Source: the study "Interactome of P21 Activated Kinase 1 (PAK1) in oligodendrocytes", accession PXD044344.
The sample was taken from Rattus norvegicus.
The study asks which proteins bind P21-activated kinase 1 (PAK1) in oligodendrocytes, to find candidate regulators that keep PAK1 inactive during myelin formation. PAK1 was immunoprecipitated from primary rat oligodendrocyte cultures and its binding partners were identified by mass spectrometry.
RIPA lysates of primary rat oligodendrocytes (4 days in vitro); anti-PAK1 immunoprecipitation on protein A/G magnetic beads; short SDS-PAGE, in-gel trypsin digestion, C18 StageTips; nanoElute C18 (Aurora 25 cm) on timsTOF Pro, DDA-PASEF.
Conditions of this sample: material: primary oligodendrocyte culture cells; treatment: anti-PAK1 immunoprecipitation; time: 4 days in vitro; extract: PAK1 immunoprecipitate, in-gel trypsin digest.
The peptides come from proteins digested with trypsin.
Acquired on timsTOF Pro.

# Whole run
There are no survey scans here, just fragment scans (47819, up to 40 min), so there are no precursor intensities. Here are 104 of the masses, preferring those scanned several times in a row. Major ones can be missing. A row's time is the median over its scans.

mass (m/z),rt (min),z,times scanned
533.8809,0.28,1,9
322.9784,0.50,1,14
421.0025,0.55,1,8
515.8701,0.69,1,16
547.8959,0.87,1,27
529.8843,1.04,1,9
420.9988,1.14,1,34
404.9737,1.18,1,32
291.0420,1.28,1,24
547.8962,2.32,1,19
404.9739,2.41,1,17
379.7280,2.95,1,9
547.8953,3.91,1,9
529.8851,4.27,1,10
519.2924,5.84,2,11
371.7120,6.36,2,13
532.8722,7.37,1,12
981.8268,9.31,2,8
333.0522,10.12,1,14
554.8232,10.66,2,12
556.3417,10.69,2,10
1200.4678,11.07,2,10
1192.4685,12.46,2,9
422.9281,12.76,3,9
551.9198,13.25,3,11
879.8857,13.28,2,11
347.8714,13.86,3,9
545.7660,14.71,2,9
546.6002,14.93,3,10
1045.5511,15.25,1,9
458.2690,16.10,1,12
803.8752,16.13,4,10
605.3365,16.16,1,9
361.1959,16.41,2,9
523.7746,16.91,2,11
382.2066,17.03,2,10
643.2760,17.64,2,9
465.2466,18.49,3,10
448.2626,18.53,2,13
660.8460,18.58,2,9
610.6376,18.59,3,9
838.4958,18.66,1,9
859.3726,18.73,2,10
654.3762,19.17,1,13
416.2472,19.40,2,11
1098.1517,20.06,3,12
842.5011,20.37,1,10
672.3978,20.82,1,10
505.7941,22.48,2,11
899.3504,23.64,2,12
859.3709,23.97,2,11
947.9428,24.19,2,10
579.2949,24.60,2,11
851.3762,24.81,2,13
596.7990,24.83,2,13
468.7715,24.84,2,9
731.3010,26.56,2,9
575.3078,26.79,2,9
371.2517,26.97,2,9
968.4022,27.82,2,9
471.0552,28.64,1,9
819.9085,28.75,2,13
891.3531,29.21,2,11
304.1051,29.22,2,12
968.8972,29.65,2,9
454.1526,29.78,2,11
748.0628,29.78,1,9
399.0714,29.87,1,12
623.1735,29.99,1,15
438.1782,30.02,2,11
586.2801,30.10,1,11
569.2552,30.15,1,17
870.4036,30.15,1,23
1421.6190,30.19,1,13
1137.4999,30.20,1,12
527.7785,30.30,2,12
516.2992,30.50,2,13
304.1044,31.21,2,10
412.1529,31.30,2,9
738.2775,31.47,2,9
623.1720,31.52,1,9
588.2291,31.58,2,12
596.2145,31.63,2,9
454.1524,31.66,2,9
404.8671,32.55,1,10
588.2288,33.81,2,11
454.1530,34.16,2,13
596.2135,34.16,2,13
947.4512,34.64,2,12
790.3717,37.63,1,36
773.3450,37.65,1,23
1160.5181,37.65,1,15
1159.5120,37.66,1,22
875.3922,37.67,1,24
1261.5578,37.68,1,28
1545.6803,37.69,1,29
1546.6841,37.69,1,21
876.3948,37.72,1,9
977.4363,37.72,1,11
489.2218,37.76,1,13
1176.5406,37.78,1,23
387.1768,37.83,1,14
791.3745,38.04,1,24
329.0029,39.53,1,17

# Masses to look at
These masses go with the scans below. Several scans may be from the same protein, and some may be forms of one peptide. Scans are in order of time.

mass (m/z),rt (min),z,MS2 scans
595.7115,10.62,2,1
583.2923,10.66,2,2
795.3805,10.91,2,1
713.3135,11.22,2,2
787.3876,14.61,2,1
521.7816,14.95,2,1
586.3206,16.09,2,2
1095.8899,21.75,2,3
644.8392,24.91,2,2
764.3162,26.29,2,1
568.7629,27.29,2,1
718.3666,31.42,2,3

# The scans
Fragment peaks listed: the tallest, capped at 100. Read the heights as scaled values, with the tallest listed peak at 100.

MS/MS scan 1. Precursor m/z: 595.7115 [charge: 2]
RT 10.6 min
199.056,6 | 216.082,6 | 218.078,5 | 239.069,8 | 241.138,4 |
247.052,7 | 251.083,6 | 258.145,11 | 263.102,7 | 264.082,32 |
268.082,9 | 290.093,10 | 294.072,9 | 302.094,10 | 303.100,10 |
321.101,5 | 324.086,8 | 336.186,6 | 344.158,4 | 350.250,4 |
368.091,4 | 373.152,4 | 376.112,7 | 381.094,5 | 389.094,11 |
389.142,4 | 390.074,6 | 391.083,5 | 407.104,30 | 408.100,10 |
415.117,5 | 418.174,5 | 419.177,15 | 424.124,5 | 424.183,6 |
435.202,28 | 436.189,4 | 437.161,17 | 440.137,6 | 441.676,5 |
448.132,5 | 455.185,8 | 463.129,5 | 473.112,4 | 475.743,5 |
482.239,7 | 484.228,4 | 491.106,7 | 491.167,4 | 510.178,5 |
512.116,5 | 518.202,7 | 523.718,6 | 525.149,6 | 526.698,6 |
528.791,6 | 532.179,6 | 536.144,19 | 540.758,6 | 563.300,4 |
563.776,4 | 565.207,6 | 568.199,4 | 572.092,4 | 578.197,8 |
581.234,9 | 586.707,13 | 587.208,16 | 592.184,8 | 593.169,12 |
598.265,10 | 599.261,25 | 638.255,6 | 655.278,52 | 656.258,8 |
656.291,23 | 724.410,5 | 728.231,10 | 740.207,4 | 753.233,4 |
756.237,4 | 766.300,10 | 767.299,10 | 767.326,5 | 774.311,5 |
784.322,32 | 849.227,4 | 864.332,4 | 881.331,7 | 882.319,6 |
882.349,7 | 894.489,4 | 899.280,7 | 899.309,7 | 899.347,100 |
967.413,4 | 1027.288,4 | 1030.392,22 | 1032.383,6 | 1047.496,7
Ranked matches:
- C(cam)MDEGYC(cam)QK 99%
Matched peaks: y2-NH3 at 258.145, a2 at 264.082, DEG internal at 302.094, b3-H2O at 389.094, b3 at 407.104, y3-NH3 at 418.174, y3 at 435.202, y7-NH3²⁺ at 441.676, b4 at 536.144, y4-NH3 at 581.234, prec-H2O²⁺ at 586.707, prec-NH3²⁺ at 587.208, b5 at 593.169, y4 at 598.265, y5-NH3 at 638.255, y5 at 655.278, a6 at 728.231, b6 at 756.237, y6-NH3 at 767.299, y6 at 784.322, y7-H2O at 881.331, y7-NH3 at 882.319, y7 at 899.347, b8-NH3 at 1027.288, y8 at 1030.392

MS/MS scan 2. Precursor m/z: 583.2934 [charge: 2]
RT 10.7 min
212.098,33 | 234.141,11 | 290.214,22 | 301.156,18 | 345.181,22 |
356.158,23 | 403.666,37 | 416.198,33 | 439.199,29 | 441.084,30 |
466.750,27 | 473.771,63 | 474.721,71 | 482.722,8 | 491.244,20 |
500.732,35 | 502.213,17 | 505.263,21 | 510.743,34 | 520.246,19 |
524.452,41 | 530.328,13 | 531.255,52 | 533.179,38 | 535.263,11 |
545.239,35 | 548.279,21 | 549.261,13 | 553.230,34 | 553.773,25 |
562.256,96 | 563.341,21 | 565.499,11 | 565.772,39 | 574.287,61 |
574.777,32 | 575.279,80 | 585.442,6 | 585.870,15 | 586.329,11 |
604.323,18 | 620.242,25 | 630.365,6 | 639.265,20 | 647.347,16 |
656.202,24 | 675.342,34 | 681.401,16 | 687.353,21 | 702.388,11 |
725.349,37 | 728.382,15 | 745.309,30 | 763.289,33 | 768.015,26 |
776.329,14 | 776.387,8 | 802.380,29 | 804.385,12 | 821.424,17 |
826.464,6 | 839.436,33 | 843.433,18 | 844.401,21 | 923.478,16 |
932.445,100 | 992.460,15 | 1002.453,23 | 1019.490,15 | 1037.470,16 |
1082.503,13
Ranked matches:
- FREEIEQSK 95%
Matched peaks: y2 at 234.141, y3-NH3 at 345.181, b3-NH3 at 416.198, y4 at 491.244, b4-NH3 at 545.239, b4 at 562.256, prec-H2O²⁺ at 574.287, prec-NH3²⁺ at 574.777, y5-H2O at 586.329, y5 at 604.323, a5 at 647.347, b5 at 675.342, a6 at 776.387, b6 at 804.385, y7-H2O at 844.401, b7 at 932.445, b8-NH3 at 1002.453, b8 at 1019.490

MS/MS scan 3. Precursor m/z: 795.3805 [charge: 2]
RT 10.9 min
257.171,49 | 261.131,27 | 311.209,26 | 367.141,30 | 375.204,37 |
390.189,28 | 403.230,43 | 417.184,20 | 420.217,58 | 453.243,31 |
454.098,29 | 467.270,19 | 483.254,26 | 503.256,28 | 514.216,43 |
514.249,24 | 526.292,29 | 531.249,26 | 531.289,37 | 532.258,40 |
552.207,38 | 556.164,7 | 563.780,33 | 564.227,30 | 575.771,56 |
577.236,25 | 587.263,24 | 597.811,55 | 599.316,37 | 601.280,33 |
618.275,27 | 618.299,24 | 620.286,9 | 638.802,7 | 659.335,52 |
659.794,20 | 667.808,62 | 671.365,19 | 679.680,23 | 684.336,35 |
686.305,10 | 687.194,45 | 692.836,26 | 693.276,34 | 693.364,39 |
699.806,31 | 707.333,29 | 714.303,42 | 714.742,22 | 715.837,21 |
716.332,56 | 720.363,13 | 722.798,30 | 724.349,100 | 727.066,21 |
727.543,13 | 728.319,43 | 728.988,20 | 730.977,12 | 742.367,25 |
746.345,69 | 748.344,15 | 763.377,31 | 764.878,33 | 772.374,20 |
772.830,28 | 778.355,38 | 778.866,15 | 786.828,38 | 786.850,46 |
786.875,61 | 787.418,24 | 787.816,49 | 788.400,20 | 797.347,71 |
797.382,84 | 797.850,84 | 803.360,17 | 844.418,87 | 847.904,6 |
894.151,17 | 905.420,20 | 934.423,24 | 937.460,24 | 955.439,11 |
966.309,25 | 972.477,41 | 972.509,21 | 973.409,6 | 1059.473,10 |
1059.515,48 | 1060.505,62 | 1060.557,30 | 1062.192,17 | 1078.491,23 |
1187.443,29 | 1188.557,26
Ranked matches:
- AALM(ox)QSQGQQQEVR 99%
Matched peaks: y3 at 403.230, b5 at 531.249, y4 at 531.289, b6 at 618.299, y5 at 659.335, y11²⁺ at 667.808, y12-NH3²⁺ at 715.837, y12²⁺ at 724.349, b7 at 746.345, prec-NH3²⁺ at 786.875, y6 at 787.418, b8 at 803.360, y7 at 844.418, y8-NH3 at 955.439, y8 at 972.477, b10 at 1059.473, y9 at 1059.515

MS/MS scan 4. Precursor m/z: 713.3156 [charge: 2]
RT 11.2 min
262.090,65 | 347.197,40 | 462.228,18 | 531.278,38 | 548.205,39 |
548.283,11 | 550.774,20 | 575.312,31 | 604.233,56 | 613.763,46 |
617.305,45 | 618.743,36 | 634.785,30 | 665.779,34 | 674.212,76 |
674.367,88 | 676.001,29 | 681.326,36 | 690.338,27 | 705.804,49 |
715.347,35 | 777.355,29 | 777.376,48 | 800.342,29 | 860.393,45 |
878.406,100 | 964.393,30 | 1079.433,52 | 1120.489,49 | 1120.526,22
Ranked matches:
- (cam)-TM(ox)QNTSDLDTAR 85%
Matched peaks: y3 at 347.197, y4 at 462.228, b4 at 548.205, y5 at 575.312, y6 at 690.338, y7 at 777.376, y8-H2O at 860.393, y8 at 878.406, b8 at 964.393, b9 at 1079.433, y10 at 1120.526

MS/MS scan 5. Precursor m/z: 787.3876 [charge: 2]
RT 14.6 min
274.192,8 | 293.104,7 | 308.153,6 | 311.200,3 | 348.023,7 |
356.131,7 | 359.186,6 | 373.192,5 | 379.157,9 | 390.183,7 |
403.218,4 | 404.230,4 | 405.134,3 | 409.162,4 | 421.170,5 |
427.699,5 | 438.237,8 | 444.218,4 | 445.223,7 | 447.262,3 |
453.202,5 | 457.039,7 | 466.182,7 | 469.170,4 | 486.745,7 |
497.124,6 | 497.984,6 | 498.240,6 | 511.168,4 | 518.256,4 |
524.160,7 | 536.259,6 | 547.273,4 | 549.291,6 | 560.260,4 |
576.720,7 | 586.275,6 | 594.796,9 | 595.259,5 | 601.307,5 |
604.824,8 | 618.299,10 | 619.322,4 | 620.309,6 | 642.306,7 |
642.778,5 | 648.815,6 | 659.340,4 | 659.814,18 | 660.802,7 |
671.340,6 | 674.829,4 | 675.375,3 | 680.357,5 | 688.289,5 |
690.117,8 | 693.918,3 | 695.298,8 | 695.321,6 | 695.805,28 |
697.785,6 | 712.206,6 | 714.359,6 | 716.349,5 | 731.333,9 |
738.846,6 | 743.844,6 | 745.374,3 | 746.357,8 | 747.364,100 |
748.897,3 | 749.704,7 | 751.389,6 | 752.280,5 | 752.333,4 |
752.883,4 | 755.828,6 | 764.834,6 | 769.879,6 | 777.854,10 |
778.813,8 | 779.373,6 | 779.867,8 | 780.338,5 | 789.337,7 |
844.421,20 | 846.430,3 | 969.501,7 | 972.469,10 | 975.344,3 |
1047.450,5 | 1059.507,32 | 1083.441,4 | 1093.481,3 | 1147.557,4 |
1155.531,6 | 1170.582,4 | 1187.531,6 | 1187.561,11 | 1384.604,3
Against scan 3, this peptide measures about 15.99 Da lighter. The peaks in common include scan 3's y5, y7, y8 and y9. Moved by the same mass, divided by the ion's charge: scan 3's y11²⁺ to 659.814, y12²⁺ to 716.349.
Ranked matches:
- AALMQSQGQQQEVR 99%
Matched peaks: y2 at 274.192, y8²⁺ at 486.745, b5-NH3 at 498.240, y5-NH3 at 642.306, y5 at 659.340, y11²⁺ at 659.814, y12²⁺ at 716.349, y7 at 844.421, y8 at 972.469, y9 at 1059.507, y10 at 1187.561

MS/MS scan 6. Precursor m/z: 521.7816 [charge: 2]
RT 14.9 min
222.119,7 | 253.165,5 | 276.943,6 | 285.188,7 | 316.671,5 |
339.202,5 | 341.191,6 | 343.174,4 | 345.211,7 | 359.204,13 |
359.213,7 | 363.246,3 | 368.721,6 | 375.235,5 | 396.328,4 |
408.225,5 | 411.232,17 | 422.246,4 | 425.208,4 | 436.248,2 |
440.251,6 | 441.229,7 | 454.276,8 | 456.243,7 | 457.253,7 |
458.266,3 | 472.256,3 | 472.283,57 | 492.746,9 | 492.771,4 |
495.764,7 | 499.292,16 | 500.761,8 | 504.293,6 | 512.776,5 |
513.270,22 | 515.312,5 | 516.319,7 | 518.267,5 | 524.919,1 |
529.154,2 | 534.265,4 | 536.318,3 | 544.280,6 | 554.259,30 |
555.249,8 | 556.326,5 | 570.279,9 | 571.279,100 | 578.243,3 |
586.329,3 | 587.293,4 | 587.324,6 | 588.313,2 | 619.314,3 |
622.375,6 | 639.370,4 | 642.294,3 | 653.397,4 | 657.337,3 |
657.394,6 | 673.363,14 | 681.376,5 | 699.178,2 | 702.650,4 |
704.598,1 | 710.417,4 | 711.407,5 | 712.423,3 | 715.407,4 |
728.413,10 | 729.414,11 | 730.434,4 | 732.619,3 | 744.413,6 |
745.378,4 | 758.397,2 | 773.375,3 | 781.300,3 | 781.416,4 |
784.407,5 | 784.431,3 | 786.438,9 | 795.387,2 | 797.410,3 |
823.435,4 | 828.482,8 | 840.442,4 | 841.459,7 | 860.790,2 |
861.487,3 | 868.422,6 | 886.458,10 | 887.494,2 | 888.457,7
Ranked matches:
- RLGEDPLSR 98%
Matched peaks: b2-NH3 at 253.165, y3 at 375.235, y4-H2O at 454.276, y4 at 472.283, prec-H2O²⁺ at 512.776, prec-NH3²⁺ at 513.270, b5-NH3 at 554.259, y5-NH3 at 570.279, b5 at 571.279, y7 at 773.375, b7 at 781.416, y8 at 886.458

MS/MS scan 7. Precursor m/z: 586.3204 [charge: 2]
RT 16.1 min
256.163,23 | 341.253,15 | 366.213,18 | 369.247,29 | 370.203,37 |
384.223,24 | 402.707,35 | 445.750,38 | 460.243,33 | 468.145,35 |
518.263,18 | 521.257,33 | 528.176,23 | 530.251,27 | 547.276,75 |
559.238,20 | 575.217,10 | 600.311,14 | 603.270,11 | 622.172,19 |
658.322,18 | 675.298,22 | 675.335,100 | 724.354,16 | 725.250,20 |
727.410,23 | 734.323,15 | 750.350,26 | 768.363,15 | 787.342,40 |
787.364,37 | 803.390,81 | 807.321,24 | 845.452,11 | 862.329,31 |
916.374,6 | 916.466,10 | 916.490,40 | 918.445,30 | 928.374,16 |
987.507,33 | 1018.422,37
Ranked matches:
- LAAIQQSGVER 99%
Matched peaks: b3 at 256.163, a4 at 341.253, b4 at 369.247, IQQ internal at 370.203, y4 at 460.243, y10-NH3²⁺ at 521.257, y5-NH3 at 530.251, y5 at 547.276, y6 at 675.335, y7 at 803.390, y8 at 916.466, y9 at 987.507

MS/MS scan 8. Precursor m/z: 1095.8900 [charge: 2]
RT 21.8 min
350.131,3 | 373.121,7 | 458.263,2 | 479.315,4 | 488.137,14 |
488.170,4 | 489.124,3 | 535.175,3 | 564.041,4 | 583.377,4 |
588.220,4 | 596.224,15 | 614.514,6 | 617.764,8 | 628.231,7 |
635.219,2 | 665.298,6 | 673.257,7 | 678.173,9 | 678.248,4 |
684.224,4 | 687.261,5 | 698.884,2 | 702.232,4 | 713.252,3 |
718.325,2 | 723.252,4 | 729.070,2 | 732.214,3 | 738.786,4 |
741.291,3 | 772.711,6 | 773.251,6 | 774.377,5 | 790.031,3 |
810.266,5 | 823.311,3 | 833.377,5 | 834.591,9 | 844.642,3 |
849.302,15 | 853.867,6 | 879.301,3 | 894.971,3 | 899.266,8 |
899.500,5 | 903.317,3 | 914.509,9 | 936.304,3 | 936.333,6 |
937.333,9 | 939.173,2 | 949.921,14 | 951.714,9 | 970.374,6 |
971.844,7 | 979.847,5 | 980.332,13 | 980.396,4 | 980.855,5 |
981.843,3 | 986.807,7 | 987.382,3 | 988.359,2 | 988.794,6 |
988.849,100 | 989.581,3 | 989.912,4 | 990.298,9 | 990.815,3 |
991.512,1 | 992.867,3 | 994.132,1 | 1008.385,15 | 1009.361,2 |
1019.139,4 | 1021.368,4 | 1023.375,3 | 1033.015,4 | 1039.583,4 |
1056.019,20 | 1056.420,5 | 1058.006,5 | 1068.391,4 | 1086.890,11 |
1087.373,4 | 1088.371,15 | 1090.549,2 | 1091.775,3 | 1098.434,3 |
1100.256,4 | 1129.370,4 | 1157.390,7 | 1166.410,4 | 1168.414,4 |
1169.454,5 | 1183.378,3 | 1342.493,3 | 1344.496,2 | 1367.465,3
Ranked matches:
- DVPC(cam)DDFSSC(cam)PSNNTC(cam)C(cam)R 90%
Matched peaks: DFS internal at 350.131, PC(cam)DD internal at 488.137, y4 at 596.224, y10²⁺ at 628.231, b6-H2O at 684.224, b6 at 702.232, b7 at 849.302, b8 at 936.333, y16-H2O²⁺ at 979.847, y16-NH3²⁺ at 980.332, y16²⁺ at 988.849, y8 at 1008.385, b9 at 1023.375, prec-H2O²⁺ at 1086.890, prec-NH3²⁺ at 1087.373, y9 at 1168.414, b10 at 1183.378, y11 at 1342.493, b12 at 1367.465

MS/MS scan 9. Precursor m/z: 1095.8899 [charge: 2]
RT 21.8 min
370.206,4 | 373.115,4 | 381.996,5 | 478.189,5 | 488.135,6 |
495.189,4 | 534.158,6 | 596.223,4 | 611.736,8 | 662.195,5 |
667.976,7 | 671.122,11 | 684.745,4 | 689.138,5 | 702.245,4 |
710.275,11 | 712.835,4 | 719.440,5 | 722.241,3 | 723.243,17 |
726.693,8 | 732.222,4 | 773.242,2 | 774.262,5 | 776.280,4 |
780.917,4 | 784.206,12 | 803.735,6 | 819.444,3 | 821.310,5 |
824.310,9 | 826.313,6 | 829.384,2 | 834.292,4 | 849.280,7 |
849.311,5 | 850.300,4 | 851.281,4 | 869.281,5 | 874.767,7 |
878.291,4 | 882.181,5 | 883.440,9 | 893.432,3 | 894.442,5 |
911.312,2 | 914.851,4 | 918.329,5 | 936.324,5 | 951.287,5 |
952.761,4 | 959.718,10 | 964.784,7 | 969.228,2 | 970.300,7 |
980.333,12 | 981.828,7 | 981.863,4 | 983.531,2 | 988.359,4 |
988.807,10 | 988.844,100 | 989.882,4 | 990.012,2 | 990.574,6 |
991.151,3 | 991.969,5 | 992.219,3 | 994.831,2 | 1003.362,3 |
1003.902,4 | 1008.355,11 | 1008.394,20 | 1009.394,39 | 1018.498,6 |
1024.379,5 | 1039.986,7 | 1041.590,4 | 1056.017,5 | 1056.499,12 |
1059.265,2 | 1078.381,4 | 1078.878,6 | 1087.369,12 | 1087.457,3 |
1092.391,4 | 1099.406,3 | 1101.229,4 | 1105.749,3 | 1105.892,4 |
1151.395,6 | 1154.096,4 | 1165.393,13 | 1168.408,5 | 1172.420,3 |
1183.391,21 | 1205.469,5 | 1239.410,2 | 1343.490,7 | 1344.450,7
Same precursor as scan 8 and at about the same time. The peaks in common include that scan's b6, b7, b8, b10, y4, y8, y9 and y16²⁺.
Ranked matches:
- DVPC(cam)DDFSSC(cam)PSNNTC(cam)C(cam)R 99%
Matched peaks: PC(cam)D internal at 373.115, y3 at 495.189, y4 at 596.223, b6 at 702.245, y5 at 710.275, PC(cam)DDFS internal at 722.241, a7 at 821.310, y6 at 824.310, b7 at 849.311, b8-H2O at 918.329, b8 at 936.324, y16-NH3²⁺ at 980.333, y16²⁺ at 988.844, y8 at 1008.394, prec-NH3²⁺ at 1087.369, y9-NH3 at 1151.395, b10-H2O at 1165.393, y9 at 1168.408, b10 at 1183.391

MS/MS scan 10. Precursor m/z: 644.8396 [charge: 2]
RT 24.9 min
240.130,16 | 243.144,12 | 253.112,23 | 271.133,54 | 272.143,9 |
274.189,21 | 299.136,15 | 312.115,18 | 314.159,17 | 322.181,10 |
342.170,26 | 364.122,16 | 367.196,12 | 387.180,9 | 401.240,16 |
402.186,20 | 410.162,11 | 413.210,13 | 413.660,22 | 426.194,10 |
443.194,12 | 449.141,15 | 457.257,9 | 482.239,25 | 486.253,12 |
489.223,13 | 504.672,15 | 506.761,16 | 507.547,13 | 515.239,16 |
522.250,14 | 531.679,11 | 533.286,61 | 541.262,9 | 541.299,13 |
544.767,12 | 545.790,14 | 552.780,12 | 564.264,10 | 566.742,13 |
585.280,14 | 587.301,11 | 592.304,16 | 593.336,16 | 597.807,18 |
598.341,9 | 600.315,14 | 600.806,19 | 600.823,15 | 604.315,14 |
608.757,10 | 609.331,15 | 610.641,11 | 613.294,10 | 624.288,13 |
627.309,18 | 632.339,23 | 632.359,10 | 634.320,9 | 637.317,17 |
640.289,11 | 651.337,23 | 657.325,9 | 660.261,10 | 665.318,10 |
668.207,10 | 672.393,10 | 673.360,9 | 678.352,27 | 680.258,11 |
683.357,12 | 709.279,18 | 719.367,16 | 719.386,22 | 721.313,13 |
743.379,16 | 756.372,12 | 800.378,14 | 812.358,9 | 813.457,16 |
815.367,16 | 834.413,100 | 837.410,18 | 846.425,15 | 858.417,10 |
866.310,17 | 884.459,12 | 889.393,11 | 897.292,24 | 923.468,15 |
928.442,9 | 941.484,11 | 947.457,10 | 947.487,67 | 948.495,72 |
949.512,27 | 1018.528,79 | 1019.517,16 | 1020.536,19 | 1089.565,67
Ranked matches:
- AQAALDSVSGLEK 99%
Matched peaks: a3 at 243.144, b3 at 271.133, b4 at 342.170, y5 at 533.286, y12-H2O²⁺ at 600.315, y12-NH3²⁺ at 600.806, y6 at 632.359, b7-NH3 at 640.289, b7 at 657.325, y7 at 719.386, b8 at 756.372, y8 at 834.413, y9 at 947.487, y9 isotope at 948.495, y10 at 1018.528, y11 at 1089.565

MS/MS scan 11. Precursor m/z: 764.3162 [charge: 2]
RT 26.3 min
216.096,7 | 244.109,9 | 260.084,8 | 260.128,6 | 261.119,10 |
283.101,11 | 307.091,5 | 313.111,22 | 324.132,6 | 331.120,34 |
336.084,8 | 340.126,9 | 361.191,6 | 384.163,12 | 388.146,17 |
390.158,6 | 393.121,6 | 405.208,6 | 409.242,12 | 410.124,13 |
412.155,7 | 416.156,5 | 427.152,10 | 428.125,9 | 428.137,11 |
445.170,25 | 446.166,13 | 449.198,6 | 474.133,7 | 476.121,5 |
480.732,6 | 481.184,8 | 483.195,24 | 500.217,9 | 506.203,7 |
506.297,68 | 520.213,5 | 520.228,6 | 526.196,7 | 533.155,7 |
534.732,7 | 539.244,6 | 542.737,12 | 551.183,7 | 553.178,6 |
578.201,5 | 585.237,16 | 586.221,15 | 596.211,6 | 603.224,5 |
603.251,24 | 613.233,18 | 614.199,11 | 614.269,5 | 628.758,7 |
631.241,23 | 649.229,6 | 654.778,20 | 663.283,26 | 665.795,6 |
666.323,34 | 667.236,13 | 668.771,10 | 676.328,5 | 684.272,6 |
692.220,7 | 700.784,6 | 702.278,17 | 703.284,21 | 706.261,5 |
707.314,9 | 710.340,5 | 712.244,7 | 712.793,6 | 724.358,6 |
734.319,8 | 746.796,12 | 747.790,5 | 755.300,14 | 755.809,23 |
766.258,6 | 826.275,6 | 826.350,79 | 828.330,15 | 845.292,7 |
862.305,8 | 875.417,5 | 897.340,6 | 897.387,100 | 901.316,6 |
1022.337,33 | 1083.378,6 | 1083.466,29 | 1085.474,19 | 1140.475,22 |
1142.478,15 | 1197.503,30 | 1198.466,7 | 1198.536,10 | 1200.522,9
Ranked matches:
- DSQGGWAC(cam)C(cam)PYVK 99%
Matched peaks: SQ internal at 216.096, PY internal at 261.119, b3-H2O at 313.111, b3 at 331.120, b4 at 388.146, y3 at 409.242, b5-H2O at 427.152, b5-NH3 at 428.137, b5 at 445.170, y7²⁺ at 449.198, y4 at 506.297, a6 at 603.251, b6-H2O at 613.233, b6 at 631.241, y11-NH3²⁺ at 654.778, y11²⁺ at 663.283, y5 at 666.323, b7-H2O at 684.272, b7 at 702.278, prec-H2O²⁺ at 755.300, prec-NH3²⁺ at 755.809, y6 at 826.350, b8-NH3 at 845.292, b8 at 862.305, y7 at 897.387, b9 at 1022.337, y8 at 1083.466, y9 at 1140.475, y10 at 1197.503

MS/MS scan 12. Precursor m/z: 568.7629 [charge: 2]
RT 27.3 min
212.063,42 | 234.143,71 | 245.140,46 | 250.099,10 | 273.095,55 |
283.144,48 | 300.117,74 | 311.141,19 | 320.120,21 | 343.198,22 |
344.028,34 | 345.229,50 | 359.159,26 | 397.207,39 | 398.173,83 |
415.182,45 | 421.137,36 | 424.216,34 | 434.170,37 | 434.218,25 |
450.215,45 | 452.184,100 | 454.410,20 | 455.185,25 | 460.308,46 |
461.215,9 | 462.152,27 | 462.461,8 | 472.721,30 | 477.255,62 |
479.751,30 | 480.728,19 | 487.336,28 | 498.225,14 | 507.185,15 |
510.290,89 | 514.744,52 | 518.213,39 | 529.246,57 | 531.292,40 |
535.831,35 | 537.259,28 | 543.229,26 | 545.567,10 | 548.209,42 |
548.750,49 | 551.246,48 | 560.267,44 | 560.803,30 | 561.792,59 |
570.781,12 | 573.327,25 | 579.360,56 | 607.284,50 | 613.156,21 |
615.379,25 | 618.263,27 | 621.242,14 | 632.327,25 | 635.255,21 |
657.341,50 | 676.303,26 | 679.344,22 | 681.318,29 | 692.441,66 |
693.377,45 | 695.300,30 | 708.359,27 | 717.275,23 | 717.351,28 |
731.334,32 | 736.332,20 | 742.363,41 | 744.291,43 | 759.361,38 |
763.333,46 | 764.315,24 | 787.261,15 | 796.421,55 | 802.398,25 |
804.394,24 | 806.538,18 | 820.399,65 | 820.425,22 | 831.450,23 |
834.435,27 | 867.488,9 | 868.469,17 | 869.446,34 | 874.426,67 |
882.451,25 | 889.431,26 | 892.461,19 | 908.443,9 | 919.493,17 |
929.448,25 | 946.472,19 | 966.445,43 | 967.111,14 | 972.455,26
Ranked matches: no reliable match

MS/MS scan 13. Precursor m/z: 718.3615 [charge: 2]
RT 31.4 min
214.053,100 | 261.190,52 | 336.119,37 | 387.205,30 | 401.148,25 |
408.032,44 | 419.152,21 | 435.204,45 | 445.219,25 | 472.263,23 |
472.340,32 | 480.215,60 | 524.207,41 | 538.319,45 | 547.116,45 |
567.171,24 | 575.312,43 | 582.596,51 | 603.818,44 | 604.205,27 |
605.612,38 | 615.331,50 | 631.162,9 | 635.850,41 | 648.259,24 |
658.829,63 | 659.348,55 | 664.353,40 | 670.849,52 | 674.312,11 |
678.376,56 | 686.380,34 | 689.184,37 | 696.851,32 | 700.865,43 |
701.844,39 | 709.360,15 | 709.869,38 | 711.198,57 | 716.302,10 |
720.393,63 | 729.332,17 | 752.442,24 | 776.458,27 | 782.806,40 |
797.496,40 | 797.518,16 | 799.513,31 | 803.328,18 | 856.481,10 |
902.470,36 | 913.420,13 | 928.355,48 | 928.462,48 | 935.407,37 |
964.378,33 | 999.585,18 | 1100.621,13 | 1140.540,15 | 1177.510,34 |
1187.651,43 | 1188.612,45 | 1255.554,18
Ranked matches:
- TM(ox)STSDPVEVLIK 98%
Matched peaks: b3 at 336.119, b4-H2O at 419.152, b5 at 524.207, y12-H2O²⁺ at 658.829, prec-H2O²⁺ at 709.360, prec-NH3²⁺ at 709.869, y7 at 797.518, b9 at 964.378, y9 at 999.585, y10 at 1100.621, y11 at 1187.651

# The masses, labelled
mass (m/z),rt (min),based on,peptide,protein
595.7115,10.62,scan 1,C(cam)MDEGYC(cam)QK,Grn
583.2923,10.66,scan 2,FREEIEQSK,Numa1
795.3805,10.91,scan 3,AALM(ox)QSQGQQQEVR,Numa1
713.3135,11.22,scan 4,(cam)-TM(ox)QNTSDLDTAR,Jup
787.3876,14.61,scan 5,AALMQSQGQQQEVR,Numa1
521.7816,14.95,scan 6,RLGEDPLSR,Eif3a
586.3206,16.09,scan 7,LAAIQQSGVER,Psmb6
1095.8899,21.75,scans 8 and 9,DVPC(cam)DDFSSC(cam)PSNNTC(cam)C(cam)R,Grn
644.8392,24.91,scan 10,AQAALDSVSGLEK,Hip1r
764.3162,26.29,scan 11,DSQGGWAC(cam)C(cam)PYVK,Grn
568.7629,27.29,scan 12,unlabelled,-
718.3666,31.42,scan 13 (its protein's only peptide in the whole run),TM(ox)STSDPVEVLIK,Mtdh (rests on one peptide)

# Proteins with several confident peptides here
- Scans 1, 8, 9 and 11: 3 peptides of Progranulin (Grn, P23785). These scans cover residues 360-377, 407-415 and 531-543 of its 588 residues.
- Scans 2, 3 and 5: 2 peptides of Nuclear mitotic apparatus protein 1 (Numa1, F1LW91). These scans cover residues 973-986 and 1375-1383 of its 2106 residues.